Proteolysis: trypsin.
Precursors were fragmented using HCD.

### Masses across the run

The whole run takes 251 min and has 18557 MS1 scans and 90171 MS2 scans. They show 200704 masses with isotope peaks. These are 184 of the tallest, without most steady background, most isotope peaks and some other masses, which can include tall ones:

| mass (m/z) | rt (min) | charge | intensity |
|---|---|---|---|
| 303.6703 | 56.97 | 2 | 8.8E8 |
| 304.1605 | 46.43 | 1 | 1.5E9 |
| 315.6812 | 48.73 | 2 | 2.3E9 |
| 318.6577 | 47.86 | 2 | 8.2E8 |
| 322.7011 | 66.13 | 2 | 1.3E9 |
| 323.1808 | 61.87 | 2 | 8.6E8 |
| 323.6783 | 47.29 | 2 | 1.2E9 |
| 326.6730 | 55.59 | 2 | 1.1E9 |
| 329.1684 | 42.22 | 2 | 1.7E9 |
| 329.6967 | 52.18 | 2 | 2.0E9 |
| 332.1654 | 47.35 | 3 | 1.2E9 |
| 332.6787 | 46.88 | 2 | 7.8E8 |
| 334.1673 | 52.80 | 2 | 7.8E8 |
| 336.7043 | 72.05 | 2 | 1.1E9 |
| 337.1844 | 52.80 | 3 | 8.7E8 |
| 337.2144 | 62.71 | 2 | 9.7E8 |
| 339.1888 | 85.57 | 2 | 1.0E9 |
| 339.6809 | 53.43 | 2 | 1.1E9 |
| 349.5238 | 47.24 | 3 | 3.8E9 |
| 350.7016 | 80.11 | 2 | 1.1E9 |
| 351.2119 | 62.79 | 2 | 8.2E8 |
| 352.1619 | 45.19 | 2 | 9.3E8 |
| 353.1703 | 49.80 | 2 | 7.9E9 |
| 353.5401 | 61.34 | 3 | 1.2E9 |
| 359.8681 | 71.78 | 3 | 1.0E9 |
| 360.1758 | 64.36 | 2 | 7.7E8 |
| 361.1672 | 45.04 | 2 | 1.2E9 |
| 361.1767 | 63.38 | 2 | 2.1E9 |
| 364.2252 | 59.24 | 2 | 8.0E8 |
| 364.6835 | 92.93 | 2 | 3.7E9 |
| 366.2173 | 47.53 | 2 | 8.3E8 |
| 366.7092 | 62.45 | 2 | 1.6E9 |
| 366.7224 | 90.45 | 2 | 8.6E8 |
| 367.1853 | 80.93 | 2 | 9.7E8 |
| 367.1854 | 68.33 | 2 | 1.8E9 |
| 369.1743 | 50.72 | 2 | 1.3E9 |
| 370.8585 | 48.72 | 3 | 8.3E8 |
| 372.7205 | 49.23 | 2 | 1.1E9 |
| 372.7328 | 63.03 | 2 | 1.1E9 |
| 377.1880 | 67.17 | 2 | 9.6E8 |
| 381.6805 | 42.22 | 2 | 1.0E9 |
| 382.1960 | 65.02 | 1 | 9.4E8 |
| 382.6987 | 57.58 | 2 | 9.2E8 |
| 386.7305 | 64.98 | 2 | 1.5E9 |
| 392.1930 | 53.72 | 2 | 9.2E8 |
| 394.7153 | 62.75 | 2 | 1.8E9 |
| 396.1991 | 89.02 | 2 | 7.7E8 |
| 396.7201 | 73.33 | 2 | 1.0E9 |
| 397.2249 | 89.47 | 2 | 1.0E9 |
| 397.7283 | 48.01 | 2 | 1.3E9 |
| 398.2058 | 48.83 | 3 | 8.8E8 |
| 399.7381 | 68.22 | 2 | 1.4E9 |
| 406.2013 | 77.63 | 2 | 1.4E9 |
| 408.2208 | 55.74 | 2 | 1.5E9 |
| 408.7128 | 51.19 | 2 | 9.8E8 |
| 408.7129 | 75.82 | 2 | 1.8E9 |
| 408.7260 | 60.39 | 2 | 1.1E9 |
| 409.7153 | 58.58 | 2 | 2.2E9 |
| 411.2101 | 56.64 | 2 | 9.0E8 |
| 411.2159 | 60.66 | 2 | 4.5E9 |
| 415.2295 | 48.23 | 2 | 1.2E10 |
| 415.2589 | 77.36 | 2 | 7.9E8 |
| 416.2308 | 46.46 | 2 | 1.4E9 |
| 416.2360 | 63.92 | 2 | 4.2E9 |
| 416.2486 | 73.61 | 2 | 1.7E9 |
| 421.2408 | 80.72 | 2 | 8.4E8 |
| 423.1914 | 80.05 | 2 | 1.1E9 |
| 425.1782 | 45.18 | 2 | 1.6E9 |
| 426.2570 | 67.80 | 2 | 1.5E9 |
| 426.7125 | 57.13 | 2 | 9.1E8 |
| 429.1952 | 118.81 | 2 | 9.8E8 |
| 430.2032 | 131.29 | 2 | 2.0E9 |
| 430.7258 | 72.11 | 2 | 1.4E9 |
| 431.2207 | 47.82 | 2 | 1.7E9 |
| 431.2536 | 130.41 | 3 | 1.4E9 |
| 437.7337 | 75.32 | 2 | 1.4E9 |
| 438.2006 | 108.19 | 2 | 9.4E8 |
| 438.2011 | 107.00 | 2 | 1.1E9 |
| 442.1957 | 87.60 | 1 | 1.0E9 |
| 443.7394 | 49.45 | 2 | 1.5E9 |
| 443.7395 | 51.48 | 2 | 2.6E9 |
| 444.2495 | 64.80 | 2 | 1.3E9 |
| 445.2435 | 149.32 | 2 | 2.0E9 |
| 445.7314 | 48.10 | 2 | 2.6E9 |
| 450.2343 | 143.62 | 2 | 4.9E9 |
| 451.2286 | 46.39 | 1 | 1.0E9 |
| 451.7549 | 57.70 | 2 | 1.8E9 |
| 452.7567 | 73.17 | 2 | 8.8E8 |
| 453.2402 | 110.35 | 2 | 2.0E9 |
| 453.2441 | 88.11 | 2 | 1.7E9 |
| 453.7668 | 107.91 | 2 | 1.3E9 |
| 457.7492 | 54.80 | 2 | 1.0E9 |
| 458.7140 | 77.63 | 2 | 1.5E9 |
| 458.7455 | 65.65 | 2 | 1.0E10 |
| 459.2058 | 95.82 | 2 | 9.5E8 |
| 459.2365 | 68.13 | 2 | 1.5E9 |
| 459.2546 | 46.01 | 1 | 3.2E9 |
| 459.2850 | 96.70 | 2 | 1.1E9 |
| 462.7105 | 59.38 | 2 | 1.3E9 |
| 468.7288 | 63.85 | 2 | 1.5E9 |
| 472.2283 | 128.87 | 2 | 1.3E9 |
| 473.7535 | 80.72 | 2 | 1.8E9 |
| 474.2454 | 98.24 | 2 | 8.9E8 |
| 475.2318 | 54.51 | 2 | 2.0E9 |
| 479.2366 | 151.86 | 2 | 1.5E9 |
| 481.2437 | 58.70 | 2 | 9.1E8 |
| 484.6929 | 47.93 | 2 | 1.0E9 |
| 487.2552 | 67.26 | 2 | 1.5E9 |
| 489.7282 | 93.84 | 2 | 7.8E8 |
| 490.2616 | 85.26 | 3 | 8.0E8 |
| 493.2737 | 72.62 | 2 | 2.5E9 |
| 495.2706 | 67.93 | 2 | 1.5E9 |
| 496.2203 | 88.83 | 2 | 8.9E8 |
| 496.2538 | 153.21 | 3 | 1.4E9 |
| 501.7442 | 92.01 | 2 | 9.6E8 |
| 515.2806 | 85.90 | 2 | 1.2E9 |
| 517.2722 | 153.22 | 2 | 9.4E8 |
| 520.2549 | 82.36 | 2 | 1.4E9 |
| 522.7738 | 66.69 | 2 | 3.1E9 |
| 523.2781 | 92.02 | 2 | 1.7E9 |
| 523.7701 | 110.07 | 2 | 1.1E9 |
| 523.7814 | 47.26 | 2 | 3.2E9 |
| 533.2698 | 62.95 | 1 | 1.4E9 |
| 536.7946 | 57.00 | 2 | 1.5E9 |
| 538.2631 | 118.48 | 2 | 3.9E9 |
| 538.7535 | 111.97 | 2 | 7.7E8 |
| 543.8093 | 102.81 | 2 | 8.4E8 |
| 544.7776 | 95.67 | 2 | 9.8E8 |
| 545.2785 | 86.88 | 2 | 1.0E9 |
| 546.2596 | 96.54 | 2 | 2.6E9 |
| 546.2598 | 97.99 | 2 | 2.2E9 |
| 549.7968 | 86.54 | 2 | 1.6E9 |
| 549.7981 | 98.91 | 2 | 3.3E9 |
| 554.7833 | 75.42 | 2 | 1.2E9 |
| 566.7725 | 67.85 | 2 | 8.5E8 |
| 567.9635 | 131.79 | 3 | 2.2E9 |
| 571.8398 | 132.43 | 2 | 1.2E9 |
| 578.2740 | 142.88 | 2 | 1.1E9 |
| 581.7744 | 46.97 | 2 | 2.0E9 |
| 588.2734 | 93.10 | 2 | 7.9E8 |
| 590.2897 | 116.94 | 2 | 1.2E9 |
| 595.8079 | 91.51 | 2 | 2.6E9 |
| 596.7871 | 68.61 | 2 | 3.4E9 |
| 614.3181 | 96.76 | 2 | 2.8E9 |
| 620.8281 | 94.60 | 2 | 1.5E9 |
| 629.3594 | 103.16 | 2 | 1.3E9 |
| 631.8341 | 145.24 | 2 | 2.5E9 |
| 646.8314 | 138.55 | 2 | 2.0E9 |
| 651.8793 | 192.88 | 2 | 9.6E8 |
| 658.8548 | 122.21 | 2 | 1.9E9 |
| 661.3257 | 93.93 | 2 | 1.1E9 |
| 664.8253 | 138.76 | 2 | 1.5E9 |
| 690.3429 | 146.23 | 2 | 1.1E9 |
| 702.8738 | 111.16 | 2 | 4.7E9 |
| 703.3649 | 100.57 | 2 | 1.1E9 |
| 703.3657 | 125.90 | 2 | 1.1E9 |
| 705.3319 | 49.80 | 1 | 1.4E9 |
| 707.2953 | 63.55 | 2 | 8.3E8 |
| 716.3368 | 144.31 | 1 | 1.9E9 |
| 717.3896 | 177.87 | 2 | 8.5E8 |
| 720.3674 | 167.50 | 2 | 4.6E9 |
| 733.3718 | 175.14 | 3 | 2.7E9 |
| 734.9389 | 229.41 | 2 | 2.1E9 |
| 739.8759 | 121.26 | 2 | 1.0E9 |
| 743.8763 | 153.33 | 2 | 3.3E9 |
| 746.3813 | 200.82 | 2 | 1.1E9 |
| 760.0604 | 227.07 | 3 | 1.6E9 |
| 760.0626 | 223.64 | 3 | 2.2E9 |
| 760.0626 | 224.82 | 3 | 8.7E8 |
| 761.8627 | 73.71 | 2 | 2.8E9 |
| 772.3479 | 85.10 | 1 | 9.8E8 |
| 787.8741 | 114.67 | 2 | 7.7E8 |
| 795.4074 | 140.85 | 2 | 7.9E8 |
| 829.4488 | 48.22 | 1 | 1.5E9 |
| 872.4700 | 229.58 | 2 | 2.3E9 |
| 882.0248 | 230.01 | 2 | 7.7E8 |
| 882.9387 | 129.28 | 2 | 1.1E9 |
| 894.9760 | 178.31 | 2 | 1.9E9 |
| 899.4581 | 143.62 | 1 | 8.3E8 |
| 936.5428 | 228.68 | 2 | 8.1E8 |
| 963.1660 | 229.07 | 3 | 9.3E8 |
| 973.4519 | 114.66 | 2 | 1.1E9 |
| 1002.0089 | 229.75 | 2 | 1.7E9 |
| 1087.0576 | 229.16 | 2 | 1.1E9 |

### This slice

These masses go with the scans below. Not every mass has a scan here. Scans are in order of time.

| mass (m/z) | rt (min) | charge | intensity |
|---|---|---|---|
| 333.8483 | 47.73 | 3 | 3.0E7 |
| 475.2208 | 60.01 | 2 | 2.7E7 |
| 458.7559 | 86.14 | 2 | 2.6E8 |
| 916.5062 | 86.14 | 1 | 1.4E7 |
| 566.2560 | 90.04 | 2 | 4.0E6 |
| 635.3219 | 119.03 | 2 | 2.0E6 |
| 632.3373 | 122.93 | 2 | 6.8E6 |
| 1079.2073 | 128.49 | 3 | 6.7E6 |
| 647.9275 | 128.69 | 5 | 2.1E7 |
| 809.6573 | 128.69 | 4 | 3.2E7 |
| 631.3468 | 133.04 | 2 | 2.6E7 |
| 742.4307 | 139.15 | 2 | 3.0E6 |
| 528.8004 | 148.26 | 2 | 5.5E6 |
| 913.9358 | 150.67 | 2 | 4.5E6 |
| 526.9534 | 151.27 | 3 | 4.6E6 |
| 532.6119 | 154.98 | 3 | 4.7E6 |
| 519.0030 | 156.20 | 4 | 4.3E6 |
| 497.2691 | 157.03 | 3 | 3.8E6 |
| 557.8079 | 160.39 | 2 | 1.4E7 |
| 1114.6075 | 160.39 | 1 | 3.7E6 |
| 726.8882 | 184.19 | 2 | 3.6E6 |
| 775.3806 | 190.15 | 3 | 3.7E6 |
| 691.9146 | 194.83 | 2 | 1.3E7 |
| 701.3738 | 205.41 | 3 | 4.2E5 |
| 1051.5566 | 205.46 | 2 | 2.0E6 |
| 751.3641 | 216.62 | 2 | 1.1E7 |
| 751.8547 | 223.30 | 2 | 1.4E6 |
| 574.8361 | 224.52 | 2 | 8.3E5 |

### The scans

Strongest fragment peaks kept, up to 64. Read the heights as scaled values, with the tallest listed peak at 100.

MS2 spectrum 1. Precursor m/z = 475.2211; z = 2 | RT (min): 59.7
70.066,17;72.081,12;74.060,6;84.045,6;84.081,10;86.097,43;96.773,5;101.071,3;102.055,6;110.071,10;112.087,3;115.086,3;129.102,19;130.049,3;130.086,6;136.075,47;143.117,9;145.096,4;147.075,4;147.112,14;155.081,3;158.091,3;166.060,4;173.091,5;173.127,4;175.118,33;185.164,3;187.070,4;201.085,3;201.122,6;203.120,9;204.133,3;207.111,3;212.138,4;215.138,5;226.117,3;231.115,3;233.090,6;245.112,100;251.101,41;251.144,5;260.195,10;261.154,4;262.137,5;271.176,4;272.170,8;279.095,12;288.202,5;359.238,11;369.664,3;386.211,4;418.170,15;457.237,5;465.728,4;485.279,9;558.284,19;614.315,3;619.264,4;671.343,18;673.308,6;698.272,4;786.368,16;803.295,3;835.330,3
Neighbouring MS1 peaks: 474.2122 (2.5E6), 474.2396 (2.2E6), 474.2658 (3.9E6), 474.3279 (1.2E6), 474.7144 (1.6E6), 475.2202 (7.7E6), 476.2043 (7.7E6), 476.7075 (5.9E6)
Hits:
- YDGEVNPR	near certain, 99%
What each peak is:
imm. P 70.066
imm. V 72.081
imm. E-H2O 84.045
imm. E 102.055
imm. R-NH3 112.087
imm. Y 136.075
y1-NH3 158.091
y1 175.118
a2 251.101
y2 272.170
b2 279.095
y3 386.211
y4 485.279
y5 614.315
y6 671.343
y7 786.368

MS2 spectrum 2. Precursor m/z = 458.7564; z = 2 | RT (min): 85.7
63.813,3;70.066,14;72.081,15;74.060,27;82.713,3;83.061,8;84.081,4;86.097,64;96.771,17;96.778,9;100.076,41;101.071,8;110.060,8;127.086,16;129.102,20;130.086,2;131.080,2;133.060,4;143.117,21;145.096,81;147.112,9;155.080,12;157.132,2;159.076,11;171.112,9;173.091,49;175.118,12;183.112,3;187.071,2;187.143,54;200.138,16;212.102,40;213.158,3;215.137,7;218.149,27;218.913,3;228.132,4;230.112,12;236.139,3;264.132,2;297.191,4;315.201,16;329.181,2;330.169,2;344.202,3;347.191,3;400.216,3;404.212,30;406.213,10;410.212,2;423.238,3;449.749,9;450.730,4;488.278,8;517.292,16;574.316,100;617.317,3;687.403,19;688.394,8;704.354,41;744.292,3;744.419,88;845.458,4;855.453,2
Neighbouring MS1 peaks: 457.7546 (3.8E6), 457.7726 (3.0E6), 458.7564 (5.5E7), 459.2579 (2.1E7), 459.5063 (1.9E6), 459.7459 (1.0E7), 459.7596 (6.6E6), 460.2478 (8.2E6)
Hits:
- ATGLGLGEAK	near certain, 99%
What each peak is:
imm. T 74.060
imm. K-NH3 84.081
imm. L/I 86.097
y1-H2O 129.102
y1-NH3 130.086
int TG-CO 131.080
int GL-CO 143.117
a2 145.096
y1 147.112
b2-H2O 155.080
int TG 159.076
int GL 171.112
b2 173.091
int GE 187.071
y2-H2O 200.138
b3-H2O 212.102
y2 218.149
int GLG 228.132
b3 230.112
y3-H2O 329.181
y3-NH3 330.169
y7++ 344.202
y3 347.191
b5 400.216
y4 404.212
y9++ 423.238
prec-H2O++ 449.749
y5 517.292
y6 574.316
y7 687.403
y8 744.419

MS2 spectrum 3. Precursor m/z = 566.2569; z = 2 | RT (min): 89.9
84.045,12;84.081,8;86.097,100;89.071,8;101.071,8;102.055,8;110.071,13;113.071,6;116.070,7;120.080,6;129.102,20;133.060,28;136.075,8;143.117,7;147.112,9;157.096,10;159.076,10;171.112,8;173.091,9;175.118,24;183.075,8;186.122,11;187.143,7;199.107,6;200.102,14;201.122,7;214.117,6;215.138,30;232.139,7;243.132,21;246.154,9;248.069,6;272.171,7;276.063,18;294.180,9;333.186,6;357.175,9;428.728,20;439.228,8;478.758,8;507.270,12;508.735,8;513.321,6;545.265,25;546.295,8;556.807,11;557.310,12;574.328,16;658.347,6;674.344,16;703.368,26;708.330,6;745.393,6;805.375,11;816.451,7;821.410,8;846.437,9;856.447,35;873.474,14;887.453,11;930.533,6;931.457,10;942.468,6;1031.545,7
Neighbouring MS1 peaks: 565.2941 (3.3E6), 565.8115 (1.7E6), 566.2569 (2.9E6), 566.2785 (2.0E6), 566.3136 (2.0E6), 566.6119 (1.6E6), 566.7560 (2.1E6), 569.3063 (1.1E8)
Hits:
- DC(cam)PTLPDSAR	near certain, 99%
What each peak is:
imm. L/I 86.097
y1 175.118
y2 246.154
a2 248.069
b2 276.063
y3 333.186
y8++ 428.728
y5 545.265
y6 658.347
y8 856.447

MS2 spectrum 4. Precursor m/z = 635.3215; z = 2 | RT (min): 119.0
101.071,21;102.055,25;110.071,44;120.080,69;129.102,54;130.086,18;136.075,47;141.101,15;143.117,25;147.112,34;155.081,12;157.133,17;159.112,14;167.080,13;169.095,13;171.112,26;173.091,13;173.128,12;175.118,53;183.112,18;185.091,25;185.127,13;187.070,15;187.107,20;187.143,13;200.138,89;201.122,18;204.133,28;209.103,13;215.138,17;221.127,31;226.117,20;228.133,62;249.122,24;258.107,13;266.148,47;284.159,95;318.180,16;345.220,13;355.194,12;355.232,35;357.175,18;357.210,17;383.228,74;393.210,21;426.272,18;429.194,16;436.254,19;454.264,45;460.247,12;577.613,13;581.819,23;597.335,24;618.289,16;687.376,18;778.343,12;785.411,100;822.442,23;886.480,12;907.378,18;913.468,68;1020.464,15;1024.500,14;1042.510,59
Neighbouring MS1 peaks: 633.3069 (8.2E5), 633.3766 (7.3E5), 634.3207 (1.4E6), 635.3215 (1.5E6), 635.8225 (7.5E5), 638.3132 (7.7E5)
Hits:
- NLEGAPIDDAVR	near certain, 99%
What each peak is:
imm. E 102.055
y1 175.118
a2 200.138
int GAP 226.117
b2 228.133
int EGA 258.107
y3 345.220
b3 357.175
y7++ 393.210
y4 460.247
y7 785.411
y9 913.468
y10-H2O 1024.500
y10 1042.510

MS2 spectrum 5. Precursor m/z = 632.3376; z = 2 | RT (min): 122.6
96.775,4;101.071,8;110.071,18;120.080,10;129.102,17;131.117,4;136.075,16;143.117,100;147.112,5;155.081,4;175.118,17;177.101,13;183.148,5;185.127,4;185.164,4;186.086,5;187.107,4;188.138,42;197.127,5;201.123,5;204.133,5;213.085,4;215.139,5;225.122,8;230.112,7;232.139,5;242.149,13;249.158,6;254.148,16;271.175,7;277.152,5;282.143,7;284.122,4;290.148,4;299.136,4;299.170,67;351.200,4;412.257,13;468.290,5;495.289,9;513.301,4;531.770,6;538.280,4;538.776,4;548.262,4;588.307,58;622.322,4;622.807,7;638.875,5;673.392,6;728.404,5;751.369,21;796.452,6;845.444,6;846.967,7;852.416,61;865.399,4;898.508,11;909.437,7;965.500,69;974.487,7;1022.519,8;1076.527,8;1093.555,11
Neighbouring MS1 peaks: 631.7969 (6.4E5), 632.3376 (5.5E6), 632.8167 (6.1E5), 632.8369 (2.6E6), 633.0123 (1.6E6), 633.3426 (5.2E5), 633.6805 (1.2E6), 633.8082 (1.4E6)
Hits:
- (cam)-LQITYPASTGR	likely, 80%
- other	long shot, 20%
What each peak is:
imm. Q 101.071
imm. Y 136.075
a1 143.117
y1 175.118
int IT-H2O 197.127
int IT 215.139
y2 232.139
int QI 242.149
a2 271.175
b2-NH3 282.143
b2 299.170
b3 412.257
b4-H2O 495.289
b4 513.301
y10-H2O++ 538.280
y6 588.307
y7 751.369
y8 852.416
y9 965.500
y10-NH3 1076.527
y10 1093.555

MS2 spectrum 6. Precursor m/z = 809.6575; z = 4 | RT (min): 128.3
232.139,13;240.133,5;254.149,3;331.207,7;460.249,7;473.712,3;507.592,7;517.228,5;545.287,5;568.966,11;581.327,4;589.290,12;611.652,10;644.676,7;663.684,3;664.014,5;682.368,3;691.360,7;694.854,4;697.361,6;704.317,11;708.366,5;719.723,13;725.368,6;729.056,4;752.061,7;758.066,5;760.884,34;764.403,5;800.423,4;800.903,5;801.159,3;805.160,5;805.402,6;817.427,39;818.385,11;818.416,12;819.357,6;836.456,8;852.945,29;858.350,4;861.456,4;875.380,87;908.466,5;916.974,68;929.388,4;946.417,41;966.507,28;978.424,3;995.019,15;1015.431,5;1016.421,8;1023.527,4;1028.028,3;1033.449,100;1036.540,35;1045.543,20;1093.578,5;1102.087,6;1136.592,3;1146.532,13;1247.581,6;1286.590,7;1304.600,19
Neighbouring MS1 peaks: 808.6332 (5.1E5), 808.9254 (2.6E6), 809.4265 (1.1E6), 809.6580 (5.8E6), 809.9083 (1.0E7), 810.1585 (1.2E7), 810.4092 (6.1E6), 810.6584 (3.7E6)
Hits:
- KIEEHAKPISDSNAIAQVGTISAGNDEEVGR	near certain, 99%
What each peak is:
y2 232.139
y3 331.207
y4 460.249
y9++ 473.712
b14+++ 507.592
y10++ 517.228
b15+++ 545.287
b16+++ 568.966
y5 589.290
b17+++ 611.652
b18+++ 644.676
b19+++ 663.684
b19+++ iso1 664.014
b20+++ 697.361
y6 704.317
b6 708.366
b13++ 725.368
b14++ 760.884
prec-H2O++++ 805.160
prec-NH3++++ 805.402
b15++ 817.427
b7 836.456
b16++ 852.945
y8-NH3 858.350
y8 875.380
b17-NH3++ 908.466
b17++ 916.974
y9-NH3 929.388
y9 946.417
b18++ 966.507
b19++ 995.019
y10-H2O 1015.431
y10-NH3 1016.421
y10 1033.449
b20-H2O++ 1036.540
b20++ 1045.543
b21-NH3++ 1093.578
b21++ 1102.087
b22-H2O++ 1136.592
y11 1146.532
y12 1247.581
y13-H2O 1286.590
y13 1304.600

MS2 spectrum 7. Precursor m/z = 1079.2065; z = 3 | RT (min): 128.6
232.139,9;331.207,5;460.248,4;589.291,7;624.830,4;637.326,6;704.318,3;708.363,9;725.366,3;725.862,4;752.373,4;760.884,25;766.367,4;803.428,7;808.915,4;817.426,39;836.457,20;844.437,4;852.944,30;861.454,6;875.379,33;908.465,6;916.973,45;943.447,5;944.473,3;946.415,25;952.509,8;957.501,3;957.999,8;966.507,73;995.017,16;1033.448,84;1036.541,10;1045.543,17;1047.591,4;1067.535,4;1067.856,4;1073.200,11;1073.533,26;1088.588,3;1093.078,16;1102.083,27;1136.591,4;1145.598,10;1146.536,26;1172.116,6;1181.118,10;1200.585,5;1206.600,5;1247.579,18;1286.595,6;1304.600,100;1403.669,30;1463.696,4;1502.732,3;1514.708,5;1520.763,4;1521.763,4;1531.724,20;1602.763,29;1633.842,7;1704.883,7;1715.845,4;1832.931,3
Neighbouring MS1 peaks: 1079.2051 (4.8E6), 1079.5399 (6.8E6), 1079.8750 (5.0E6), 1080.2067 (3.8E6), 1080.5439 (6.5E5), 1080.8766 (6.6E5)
Same neutral mass as scan 6, in a different charge state and at about the same time. Recurring here: that scan's y5, y6, y8, y9, y10, y11, y12 and y13.
Hits:
- KIEEHAKPISDSNAIAQVGTISAGNDEEVGR	near certain, 99%
What each peak is:
y2 232.139
y3 331.207
y4 460.248
y5 589.291
b11++ 624.830
b5 637.326
y6 704.318
b6 708.363
b13++ 725.366
b13++ iso1 725.862
b14-NH3++ 752.373
b14++ 760.884
y15++ 766.367
b15-NH3++ 808.915
b15++ 817.426
b7 836.457
b16-NH3++ 844.437
b16++ 852.944
y8 875.379
b17-NH3++ 908.465
b17++ 916.973
y9 946.415
b18-H2O++ 957.501
b18-NH3++ 957.999
b18++ 966.507
b19++ 995.017
y10 1033.448
b20-H2O++ 1036.541
b20++ 1045.543
prec-H2O+++ 1073.200
prec-NH3+++ 1073.533
b21-H2O++ 1093.078
b21++ 1102.083
b22-H2O++ 1136.591
b22++ 1145.598
y11 1146.536
b23-H2O++ 1172.116
b23++ 1181.118
y24++ 1200.585
y12 1247.579
y13-H2O 1286.595
y13 1304.600
y14 1403.669
b29++ 1502.732
y15-NH3 1514.708
b14 1520.763
b14 iso1 1521.763
y15 1531.724
y16 1602.763
b15 1633.842
b16 1704.883
y17 1715.845
b17 1832.931

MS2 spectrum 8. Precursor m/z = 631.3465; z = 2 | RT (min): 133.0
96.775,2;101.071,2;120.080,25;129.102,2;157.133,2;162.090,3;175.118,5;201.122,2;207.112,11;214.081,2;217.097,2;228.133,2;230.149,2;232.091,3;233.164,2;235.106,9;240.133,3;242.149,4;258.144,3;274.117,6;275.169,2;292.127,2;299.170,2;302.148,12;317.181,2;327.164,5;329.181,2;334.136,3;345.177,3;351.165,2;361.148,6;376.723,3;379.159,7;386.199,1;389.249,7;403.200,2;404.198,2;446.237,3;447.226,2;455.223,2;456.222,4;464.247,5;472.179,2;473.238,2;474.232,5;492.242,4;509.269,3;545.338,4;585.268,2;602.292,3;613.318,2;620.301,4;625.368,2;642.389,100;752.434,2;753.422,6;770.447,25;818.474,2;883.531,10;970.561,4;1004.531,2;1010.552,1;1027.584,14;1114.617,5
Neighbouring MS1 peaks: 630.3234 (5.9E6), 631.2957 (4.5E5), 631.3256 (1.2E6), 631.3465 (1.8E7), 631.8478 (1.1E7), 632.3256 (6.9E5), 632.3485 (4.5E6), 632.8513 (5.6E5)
Hits:
- FSGSLQPGVTLR	near certain, 99%
What each peak is:
imm. Q 101.071
imm. F 120.080
y1 175.118
int SL 201.122
a2 207.112
int SGS-H2O 214.081
b2-H2O 217.097
int SGS 232.091
b2 235.106
int GSL-H2O 240.133
int LQ 242.149
int GSL 258.144
b3-H2O 274.117
b3 292.127
int SLQ 329.181
int SGSL 345.177
a4 351.165
b4-H2O 361.148
y7-H2O++ 376.723
b4 379.159
int GSLQ 386.199
y3 389.249
a5 464.247
b5-H2O 474.232
b5 492.242
y5 545.338
b6-H2O 602.292
b6 620.301
y6-NH3 625.368
y6 642.389
y7-H2O 752.434
y7-NH3 753.422
y7 770.447
y8 883.531
y9 970.561
y10-NH3 1010.552
y10 1027.584
y11 1114.617

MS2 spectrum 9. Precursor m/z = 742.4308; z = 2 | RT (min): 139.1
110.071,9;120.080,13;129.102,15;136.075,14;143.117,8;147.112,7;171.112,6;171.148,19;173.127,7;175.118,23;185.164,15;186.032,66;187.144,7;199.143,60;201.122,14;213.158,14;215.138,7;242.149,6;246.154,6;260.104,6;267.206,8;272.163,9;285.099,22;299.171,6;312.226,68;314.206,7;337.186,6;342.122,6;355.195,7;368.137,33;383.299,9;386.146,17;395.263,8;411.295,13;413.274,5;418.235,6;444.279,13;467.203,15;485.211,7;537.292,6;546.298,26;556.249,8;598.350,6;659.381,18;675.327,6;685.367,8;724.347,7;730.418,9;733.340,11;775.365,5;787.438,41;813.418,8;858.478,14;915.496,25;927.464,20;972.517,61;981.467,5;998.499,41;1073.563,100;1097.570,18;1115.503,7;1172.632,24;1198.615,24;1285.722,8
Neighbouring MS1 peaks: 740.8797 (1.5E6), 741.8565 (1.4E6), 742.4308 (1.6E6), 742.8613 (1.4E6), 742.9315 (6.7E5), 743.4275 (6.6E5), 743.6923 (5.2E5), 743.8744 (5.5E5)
Hits:
- VVLVTGGAGAIGAATAR	near certain, 99%
What each peak is:
int IG-CO 143.117
int IG 171.112
a2 171.148
int VT-CO 173.127
y1 175.118
int VL-CO 185.164
b2 199.143
int VT 201.122
int VL 213.158
int GAI 242.149
y2 246.154
int GAIG 299.171
b3 312.226
int LVT 314.206
a4 383.299
b4 411.295
int VLVT 413.274
y4 418.235
y6 546.298
y7 659.381
y8 730.418
y9 787.438
y10 858.478
y11 915.496
y12 972.517
y13 1073.563
y14 1172.632
y15 1285.722

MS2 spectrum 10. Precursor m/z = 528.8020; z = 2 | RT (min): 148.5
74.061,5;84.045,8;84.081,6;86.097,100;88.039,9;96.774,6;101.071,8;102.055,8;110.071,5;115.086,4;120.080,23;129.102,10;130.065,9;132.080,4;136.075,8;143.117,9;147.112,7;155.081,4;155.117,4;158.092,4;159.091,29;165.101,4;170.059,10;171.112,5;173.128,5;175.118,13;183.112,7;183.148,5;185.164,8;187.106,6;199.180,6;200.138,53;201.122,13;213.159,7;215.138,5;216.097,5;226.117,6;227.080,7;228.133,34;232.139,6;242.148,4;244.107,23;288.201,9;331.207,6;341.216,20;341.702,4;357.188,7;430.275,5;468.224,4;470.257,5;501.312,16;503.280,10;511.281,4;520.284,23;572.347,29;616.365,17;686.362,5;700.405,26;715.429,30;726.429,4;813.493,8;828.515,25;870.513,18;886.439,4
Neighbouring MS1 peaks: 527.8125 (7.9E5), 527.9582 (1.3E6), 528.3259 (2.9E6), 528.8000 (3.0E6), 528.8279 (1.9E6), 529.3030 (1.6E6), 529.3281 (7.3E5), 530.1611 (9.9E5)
Hits:
- WGLQAAVVGR	near certain, 99%
What each peak is:
imm. Q-NH3 84.045
imm. L/I 86.097
imm. Q 101.071
int GL-CO 143.117
y1-NH3 158.092
imm. W 159.091
int GL 171.112
y1 175.118
y2 232.139
int LQ 242.148
b2 244.107
y3 331.207
int AAVV 341.216
b3 357.188
y4 430.275
b4-NH3 468.224
y5 501.312
prec-NH3++ 520.284
y6 572.347
y7 700.405
y8 813.493
y9 870.513

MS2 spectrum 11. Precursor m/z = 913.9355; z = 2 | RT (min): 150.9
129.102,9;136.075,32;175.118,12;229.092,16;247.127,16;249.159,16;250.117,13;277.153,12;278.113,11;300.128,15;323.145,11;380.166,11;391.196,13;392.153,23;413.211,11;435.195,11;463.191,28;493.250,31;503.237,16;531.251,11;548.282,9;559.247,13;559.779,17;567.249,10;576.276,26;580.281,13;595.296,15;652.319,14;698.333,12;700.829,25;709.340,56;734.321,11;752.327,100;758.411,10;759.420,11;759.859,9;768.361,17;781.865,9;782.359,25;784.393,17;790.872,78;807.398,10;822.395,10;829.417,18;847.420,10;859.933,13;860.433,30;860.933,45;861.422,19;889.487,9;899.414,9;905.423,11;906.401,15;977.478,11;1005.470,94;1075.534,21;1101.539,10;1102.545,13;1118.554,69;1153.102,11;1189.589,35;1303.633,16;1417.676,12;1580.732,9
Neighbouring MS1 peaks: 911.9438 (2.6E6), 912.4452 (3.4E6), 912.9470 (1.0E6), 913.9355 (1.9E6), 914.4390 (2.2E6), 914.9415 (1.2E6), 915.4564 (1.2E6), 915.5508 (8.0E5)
Hits:
- ANHGISGDPGVIANNYID	near certain, 99%
What each peak is:
imm. Y 136.075
int NN 229.092
y2 247.127
int YI-CO 249.159
int NY-CO 250.117
int YI 277.153
int NY 278.113
int ANN 300.128
b3 323.145
b4 380.166
int NYI 391.196
int NNY 392.153
int IANN 413.211
int ANNY 463.191
b5 493.250
b11++ 503.237
b12++ 559.779
b6 580.281
b13++ 595.296
b14++ 652.319
b15-NH3++ 700.829
b15++ 709.340
b8-H2O 734.321
b8 752.327
b16-H2O++ 781.865
b16-NH3++ 782.359
b16++ 790.872
y7 822.395
b17++ 847.420
prec-NH3++ 905.423
b10 906.401
a11 977.478
b11 1005.470
y10 1075.534
b12 1118.554
b13 1189.589
b14 1303.633
b15 1417.676
b16 1580.732

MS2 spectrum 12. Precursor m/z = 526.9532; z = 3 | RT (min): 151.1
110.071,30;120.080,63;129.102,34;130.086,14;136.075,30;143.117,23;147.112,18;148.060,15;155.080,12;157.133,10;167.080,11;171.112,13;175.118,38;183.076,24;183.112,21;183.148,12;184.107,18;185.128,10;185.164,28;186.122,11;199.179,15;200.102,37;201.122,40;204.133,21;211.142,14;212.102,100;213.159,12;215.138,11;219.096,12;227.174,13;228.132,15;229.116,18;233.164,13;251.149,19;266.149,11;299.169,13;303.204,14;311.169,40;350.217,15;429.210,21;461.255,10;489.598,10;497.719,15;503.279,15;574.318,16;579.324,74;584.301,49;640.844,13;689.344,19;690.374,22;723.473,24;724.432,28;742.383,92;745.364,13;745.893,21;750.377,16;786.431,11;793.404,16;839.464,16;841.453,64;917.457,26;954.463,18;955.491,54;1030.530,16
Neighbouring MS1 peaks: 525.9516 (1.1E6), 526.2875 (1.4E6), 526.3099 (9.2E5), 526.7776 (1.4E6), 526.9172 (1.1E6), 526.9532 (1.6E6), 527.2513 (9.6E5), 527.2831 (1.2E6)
Hits:
- AQVIHIDIDAAEVGK	near certain, 99%
What each peak is:
imm. H 110.071
y1-H2O 129.102
y1-NH3 130.086
y1 147.112
b2-NH3 183.076
y2-H2O 186.122
b2 200.102
y2 204.133
b3 299.169
y3 303.204
int VIH 350.217
y5 503.279
y6 574.318
y11++ 584.301
y12++ 640.844
y7 689.344
y13++ 690.374
y14-NH3++ 745.893
y9 917.457
y10 1030.530

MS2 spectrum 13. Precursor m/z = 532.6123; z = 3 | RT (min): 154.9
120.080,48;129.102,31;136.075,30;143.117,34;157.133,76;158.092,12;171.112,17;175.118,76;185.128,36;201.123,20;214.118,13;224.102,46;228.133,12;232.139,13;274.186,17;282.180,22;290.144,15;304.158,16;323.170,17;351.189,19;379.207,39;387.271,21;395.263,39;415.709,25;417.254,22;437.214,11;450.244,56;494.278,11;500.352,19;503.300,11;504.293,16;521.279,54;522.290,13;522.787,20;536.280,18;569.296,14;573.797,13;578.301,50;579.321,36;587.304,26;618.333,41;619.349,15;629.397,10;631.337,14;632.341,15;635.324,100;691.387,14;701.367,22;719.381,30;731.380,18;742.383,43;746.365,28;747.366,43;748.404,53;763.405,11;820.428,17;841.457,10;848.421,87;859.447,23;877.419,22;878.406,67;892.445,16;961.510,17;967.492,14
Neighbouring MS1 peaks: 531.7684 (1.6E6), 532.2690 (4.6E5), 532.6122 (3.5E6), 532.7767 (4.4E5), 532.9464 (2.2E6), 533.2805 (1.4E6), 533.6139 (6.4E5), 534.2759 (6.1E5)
Hits:
- RFLSNTELNAAFGR	near certain, 99%
What each peak is:
imm. F 120.080
y1-NH3 158.092
y1 175.118
int LS 201.123
int LN 228.133
y2 232.139
b6-H2O++ 351.189
y3 379.207
b7-H2O++ 415.709
b3 417.254
y4 450.244
b4 504.293
y5 521.279
b10++ 573.797
b5 618.333
y6 635.324
a6 691.387
b6-H2O 701.367
b6 719.381
y7-NH3 731.380
y7 748.404
a7 820.428
b7 848.421
y8-H2O 859.447
b8 961.510

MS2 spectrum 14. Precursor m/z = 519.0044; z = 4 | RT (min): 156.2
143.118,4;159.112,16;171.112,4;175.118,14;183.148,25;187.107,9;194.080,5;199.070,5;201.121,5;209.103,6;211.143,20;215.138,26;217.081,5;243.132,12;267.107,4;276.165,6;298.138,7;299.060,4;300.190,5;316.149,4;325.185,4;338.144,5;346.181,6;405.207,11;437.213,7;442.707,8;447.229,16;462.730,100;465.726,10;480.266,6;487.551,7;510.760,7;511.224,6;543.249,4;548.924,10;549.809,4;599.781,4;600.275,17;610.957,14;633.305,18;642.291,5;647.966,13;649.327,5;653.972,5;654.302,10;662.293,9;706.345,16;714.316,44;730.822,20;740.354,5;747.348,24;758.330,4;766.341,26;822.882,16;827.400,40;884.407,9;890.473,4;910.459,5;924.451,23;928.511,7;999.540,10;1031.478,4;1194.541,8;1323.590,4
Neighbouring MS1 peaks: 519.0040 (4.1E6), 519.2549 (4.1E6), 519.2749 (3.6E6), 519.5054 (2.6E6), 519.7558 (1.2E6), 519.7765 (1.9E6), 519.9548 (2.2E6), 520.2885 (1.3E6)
Hits:
- IESVIAHEYFHNWTGNR	near certain, 99%
What each peak is:
y1 175.118
a2 215.138
b2 243.132
int ESV-H2O 298.138
int SVI 300.190
int ESV 316.149
int AHE 338.144
y3 346.181
y7++ 442.707
y4 447.229
y11+++ 487.551
y12+++ 511.224
y13+++ 548.924
y15+++ 610.957
y5 633.305
y16+++ 653.972
y16+++ iso1 654.302
y10++ 662.293
y11++ 730.822
y6 747.348
y12++ 766.341
y13++ 822.882
y7 884.407
y8 1031.478
y9 1194.541
y10 1323.590

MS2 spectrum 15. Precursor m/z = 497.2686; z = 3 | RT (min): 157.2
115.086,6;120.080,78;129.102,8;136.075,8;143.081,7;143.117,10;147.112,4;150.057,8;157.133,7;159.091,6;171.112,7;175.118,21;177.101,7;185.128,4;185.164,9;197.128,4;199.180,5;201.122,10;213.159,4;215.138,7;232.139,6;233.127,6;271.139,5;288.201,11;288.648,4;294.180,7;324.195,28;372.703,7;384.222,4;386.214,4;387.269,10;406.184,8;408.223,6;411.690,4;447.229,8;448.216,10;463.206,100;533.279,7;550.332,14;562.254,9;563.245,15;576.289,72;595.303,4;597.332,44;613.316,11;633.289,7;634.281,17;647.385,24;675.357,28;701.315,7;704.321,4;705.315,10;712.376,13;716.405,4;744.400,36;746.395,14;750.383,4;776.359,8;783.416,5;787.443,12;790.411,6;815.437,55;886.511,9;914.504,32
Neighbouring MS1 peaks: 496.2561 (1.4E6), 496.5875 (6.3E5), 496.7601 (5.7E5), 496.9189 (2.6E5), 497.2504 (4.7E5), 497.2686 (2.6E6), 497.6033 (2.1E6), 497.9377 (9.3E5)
Hits:
- R(me)LPSEFAVLGC(cam)AR	toss-up, 45%
- RLPSE(me)FAVLGC(cam)AR	toss-up, 40%
- other	long shot, 15%
Positional isomers that this scan does not fully resolve.
What each peak is (first sequence):
imm. F 120.080
int AV-CO 143.117
int AV 171.112
y1 175.118
int VL-CO 185.164
int VL 213.159
y5++ 288.648
b6++ 372.703
y3 406.184
b7++ 408.223
y4 463.206
y5 576.289
b5 597.332
y6 675.357
a6 716.405
b6 744.400
y7 746.395
a7 787.443
b7 815.437
a8 886.511
b8 914.504

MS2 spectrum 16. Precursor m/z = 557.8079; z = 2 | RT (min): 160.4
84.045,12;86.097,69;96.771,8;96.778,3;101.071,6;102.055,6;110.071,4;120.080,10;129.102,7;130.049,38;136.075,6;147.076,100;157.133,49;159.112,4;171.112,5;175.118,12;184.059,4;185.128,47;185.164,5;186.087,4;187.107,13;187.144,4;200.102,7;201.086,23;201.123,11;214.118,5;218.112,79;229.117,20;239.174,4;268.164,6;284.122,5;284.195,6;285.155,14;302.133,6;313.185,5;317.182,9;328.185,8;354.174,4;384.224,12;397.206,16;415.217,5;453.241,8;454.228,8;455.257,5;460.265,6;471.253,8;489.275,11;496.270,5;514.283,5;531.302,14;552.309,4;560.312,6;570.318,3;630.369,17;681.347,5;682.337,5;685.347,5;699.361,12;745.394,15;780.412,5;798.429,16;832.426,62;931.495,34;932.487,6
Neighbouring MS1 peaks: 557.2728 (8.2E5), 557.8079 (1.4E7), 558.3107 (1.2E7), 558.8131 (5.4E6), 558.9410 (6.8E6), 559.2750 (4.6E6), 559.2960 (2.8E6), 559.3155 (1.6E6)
Hits:
- LDVSVANVVAQ	near certain, 99%
What each peak is:
imm. Q-NH3 84.045
imm. L/I 86.097
imm. Q 101.071
y1-NH3 130.049
y1 147.076
int VS-CO 159.112
int VA 171.112
int AN 186.087
int VS 187.107
y2-H2O 200.102
y2-NH3 201.086
a2 201.123
int NV 214.118
y2 218.112
b2 229.117
int DVS-H2O 284.122
int VAN 285.155
int DVS 302.133
int NVV 313.185
y3 317.182
b3 328.185
int VANV 384.224
b4-H2O 397.206
b4 415.217
b5-H2O 496.270
b5 514.283
b7-H2O 681.347
b7-NH3 682.337
b7 699.361
b8 798.429

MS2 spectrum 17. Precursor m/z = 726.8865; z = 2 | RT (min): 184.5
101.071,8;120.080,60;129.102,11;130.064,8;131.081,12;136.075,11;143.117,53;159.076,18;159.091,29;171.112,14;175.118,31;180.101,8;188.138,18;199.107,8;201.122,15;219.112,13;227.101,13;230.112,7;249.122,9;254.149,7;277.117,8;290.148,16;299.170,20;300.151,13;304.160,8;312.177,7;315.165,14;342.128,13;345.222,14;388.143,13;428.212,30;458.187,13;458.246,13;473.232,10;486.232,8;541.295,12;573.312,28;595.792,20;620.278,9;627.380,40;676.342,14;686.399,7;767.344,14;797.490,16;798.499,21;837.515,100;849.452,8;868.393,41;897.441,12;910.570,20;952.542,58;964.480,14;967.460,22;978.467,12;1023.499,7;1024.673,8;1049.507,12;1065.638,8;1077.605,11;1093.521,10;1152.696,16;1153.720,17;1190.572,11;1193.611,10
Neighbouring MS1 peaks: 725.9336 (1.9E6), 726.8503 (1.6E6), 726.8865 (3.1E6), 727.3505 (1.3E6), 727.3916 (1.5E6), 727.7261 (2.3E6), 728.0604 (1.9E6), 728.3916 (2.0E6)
Hits:
- SAGN(deam)GIDPLPLIER	very likely, 95%
What each peak is:
a2 131.081
b2 159.076
y1 175.118
y2 304.160
b5 388.143
y5 627.380
y7 837.515
y8 952.542

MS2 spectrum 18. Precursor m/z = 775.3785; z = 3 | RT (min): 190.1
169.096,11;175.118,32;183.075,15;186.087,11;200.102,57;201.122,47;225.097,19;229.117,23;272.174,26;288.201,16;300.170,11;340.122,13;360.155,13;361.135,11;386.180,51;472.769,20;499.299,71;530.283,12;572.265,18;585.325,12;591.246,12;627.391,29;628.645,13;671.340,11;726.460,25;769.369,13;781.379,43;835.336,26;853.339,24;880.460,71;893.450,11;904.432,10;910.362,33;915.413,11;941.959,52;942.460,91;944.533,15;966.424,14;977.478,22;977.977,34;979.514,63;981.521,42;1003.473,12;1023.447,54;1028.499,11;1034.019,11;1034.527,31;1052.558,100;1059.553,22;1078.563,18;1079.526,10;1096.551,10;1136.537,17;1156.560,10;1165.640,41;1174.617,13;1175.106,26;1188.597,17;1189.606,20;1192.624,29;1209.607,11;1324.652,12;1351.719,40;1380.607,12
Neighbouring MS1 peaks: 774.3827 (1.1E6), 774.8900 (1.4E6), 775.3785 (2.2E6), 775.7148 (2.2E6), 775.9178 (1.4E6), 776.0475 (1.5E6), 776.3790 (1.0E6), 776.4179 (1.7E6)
Hits:
- (cam)-RFDDFDGLLDDSMIKPVQR	long shot, 25%
- other	likely, 75%
What each peak is:
y1 175.118
y4 499.299
b4 591.246
y5 627.391
prec-H2O+++ 769.369
b6-H2O 835.336
b6 853.339
b7 910.362
b8 1023.447
b9 1136.537
y10 1188.597
y10 iso1 1189.606

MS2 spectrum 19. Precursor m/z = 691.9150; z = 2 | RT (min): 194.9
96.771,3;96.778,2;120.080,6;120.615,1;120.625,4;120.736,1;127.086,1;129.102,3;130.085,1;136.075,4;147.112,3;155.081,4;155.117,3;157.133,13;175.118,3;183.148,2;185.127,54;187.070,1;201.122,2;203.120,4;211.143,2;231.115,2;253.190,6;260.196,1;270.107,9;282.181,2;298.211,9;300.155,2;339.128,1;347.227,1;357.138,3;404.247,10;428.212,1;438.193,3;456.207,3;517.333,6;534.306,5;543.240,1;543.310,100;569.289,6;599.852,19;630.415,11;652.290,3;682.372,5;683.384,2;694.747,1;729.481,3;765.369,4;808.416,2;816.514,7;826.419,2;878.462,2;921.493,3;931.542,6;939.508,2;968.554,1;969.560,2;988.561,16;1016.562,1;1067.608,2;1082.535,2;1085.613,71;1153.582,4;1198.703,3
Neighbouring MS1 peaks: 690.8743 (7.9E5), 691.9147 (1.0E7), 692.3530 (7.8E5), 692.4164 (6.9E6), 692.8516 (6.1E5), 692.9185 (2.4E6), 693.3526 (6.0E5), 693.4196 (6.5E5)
Hits:
- LALPGDSVLIGSLK	near certain, 99%
What each peak is:
int PG-CO 127.086
y1-H2O 129.102
y1-NH3 130.085
y1 147.112
int PG 155.081
a2 157.133
int LP-CO 183.148
b2 185.127
int SL 201.122
int LP 211.143
y2 260.196
int PGD 270.107
int ALP 282.181
b3 298.211
y3 347.227
int PGDS 357.138
y4 404.247
int PGDSV 456.207
y5 517.333
y11-H2O++ 534.306
y11++ 543.310
int PGDSVL 569.289
y12++ 599.852
y6 630.415
y7 729.481
y8 816.514
y9 931.542
y10 988.561
y11-H2O 1067.608
y11 1085.613
y12 1198.703
Further peaks fit a co-eluting peptide: VMAGFIIGFDGEK, 2+, precursor 692.35. Ions: b2 231.115, y6 652.290, y7 765.369, y8 878.462, y11 1153.582

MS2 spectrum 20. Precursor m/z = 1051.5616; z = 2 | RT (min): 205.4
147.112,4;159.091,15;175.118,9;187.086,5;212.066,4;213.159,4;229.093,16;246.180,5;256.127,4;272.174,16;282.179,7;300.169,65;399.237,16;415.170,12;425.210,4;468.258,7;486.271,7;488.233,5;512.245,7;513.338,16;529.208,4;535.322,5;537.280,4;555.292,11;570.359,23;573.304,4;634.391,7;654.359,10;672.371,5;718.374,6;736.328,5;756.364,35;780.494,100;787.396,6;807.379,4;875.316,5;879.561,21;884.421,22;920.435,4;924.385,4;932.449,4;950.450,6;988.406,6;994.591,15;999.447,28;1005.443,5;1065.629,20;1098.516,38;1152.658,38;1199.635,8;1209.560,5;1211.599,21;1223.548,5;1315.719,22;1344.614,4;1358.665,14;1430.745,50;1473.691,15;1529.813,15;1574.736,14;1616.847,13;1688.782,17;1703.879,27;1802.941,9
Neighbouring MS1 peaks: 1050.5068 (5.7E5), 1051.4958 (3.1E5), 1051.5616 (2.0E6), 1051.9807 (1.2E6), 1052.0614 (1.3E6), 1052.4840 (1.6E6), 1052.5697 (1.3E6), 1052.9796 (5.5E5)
Hits:
- LWVSSVDYSADVPLGPGIVK	near certain, 99%
What each peak is:
y1 147.112
imm. W 159.091
int IV 213.159
y2 246.180
a2 272.174
b2 300.169
b3 399.237
b4-H2O 468.258
b4 486.271
y5 513.338
int PLGPGI 535.322
b5-H2O 555.292
y6 570.359
b5 573.304
b6-H2O 654.359
b6 672.371
y8 780.494
b7 787.396
y9 879.561
b8-H2O 932.449
b8 950.450
y10 994.591
y11 1065.629
y12 1152.658
b11 1223.548
y13 1315.719
y14 1430.745
y15 1529.813
y16 1616.847
y17 1703.879
y18 1802.941

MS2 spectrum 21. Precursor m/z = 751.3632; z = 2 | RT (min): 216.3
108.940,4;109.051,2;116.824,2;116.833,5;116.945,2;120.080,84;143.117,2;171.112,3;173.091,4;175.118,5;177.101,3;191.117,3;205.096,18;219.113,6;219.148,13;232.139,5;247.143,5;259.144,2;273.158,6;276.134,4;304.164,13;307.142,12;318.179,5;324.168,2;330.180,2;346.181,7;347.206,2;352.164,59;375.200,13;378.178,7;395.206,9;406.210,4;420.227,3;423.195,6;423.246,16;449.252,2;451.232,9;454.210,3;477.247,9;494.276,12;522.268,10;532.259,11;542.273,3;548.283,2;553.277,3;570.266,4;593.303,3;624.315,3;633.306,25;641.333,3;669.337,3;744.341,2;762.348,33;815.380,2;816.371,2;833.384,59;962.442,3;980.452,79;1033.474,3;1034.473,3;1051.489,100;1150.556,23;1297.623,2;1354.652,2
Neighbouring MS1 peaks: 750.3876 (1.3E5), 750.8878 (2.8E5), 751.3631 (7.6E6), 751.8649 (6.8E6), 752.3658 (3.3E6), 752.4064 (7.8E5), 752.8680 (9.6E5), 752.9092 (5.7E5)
Hits:
- FGFVAFAETWNGR	near certain, 99%
What each peak is:
imm. F 120.080
int VA-CO 143.117
int VA 171.112
y1 175.118
a2 177.101
int AF-CO 191.117
b2 205.096
int AF 219.113
int FV-CO 219.148
y2 232.139
int FV 247.143
int GFV 304.164
int FVA 318.179
a3 324.168
y3 346.181
b3 352.164
int GFVA 375.200
b4 451.232
a5 494.276
b5 522.268
y4 532.259
y5 633.306
b6 669.337
y6-H2O 744.341
y6 762.348
y7-H2O 815.380
y7 833.384
y8-H2O 962.442
y8 980.452
y9-H2O 1033.474
y9-H2O iso1 1034.473
y9 1051.489
y10 1150.556
y11 1297.623
y12 1354.652

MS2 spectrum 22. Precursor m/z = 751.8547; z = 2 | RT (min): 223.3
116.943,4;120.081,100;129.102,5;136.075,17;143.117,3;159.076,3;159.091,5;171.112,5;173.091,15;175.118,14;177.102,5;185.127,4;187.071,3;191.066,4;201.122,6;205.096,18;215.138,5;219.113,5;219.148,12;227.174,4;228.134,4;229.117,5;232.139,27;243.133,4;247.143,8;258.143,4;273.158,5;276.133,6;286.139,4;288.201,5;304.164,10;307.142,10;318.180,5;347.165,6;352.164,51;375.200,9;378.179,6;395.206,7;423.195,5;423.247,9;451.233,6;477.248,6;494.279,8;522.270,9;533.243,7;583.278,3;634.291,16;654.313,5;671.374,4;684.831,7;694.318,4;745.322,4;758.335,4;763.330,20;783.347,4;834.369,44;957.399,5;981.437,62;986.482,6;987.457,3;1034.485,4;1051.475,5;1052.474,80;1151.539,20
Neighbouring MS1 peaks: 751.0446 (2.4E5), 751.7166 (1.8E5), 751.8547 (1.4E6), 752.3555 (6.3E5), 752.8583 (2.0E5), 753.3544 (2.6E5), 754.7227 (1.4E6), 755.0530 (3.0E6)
Against scan 21, the neutral mass is about 0.98 Da heavier. Recurring here: that scan's b2, b3, b4, b5, y1 and y2. Moved by the same mass: that scan's y3 to 347.165, y4 to 533.243, y5 to 634.291, y6 to 763.330, y7 to 834.369.
Hits:
- FGFVAFAETWN(deam)GR	near certain, 99%
What each peak is:
imm. F 120.081
int VA-CO 143.117
imm. W 159.091
int VA 171.112
y1 175.118
a2 177.102
b2 205.096
int AF 219.113
int FV-CO 219.148
y2 232.139
int FV 247.143
int GFV 304.164
int FVA 318.180
y3 347.165
b3 352.164
int GFVA 375.200
b4 451.233
b5 522.270
y4 533.243
y5 634.291
y6-H2O 745.322
y6 763.330
y7 834.369
y8 981.437
y9 1052.474
y10 1151.539

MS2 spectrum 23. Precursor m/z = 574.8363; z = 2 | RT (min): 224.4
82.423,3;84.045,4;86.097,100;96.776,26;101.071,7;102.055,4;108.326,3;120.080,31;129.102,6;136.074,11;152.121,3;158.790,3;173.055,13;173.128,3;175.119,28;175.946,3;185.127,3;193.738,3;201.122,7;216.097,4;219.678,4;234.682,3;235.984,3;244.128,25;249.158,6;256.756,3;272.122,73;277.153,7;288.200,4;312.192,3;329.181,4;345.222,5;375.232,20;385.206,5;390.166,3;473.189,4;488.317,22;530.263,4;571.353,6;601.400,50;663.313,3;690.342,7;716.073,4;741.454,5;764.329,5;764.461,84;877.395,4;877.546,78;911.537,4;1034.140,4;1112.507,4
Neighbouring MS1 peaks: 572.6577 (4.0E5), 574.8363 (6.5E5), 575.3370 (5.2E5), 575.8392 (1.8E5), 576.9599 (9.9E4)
Hits:
- DGVLYLLSLR	near certain, 99%
What each peak is:
imm. L/I 86.097
imm. Y 136.074
b2 173.055
int LS-CO 173.128
y1 175.119
int LS 201.122
a3 244.128
int LY-CO 249.158
b3 272.122
int LY 277.153
y2 288.200
y3 375.232
b4 385.206
y4 488.317
b5-H2O 530.263
y5 601.400
y6 764.461
y7 877.546

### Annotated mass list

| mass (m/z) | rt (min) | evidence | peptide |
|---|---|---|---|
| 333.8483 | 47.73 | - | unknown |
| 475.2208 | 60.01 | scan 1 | YDGEVNPR |
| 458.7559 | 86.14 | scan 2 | ATGLGLGEAK |
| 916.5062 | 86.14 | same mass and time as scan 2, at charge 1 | ATGLGLGEAK |
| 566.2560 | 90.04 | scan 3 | DC(cam)PTLPDSAR |
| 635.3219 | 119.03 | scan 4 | NLEGAPIDDAVR |
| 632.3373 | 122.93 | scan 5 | (cam)-LQITYPASTGR (uncertain) |
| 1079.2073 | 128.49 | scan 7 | KIEEHAKPISDSNAIAQVGTISAGNDEEVGR |
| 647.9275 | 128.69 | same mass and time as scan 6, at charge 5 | KIEEHAKPISDSNAIAQVGTISAGNDEEVGR |
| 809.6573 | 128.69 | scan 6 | KIEEHAKPISDSNAIAQVGTISAGNDEEVGR |
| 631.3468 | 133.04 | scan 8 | FSGSLQPGVTLR |
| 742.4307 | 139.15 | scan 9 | VVLVTGGAGAIGAATAR |
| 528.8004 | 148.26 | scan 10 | WGLQAAVVGR |
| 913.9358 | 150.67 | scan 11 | ANHGISGDPGVIANNYID |
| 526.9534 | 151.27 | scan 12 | AQVIHIDIDAAEVGK |
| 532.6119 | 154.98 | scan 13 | RFLSNTELNAAFGR |
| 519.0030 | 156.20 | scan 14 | IESVIAHEYFHNWTGNR |
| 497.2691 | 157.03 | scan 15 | R(me)LPSEFAVLGC(cam)AR (site uncertain) |
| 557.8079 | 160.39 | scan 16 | LDVSVANVVAQ |
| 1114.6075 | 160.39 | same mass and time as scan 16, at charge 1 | LDVSVANVVAQ |
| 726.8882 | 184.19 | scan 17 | SAGN(deam)GIDPLPLIER |
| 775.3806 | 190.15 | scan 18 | (cam)-RFDDFDGLLDDSMIKPVQR (only a guess) |
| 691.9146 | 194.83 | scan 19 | LALPGDSVLIGSLK |
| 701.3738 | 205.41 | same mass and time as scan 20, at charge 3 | LWVSSVDYSADVPLGPGIVK |
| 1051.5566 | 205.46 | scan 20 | LWVSSVDYSADVPLGPGIVK |
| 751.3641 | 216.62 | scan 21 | FGFVAFAETWNGR |
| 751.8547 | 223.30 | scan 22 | FGFVAFAETWN(deam)GR |
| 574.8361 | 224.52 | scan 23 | DGVLYLLSLR |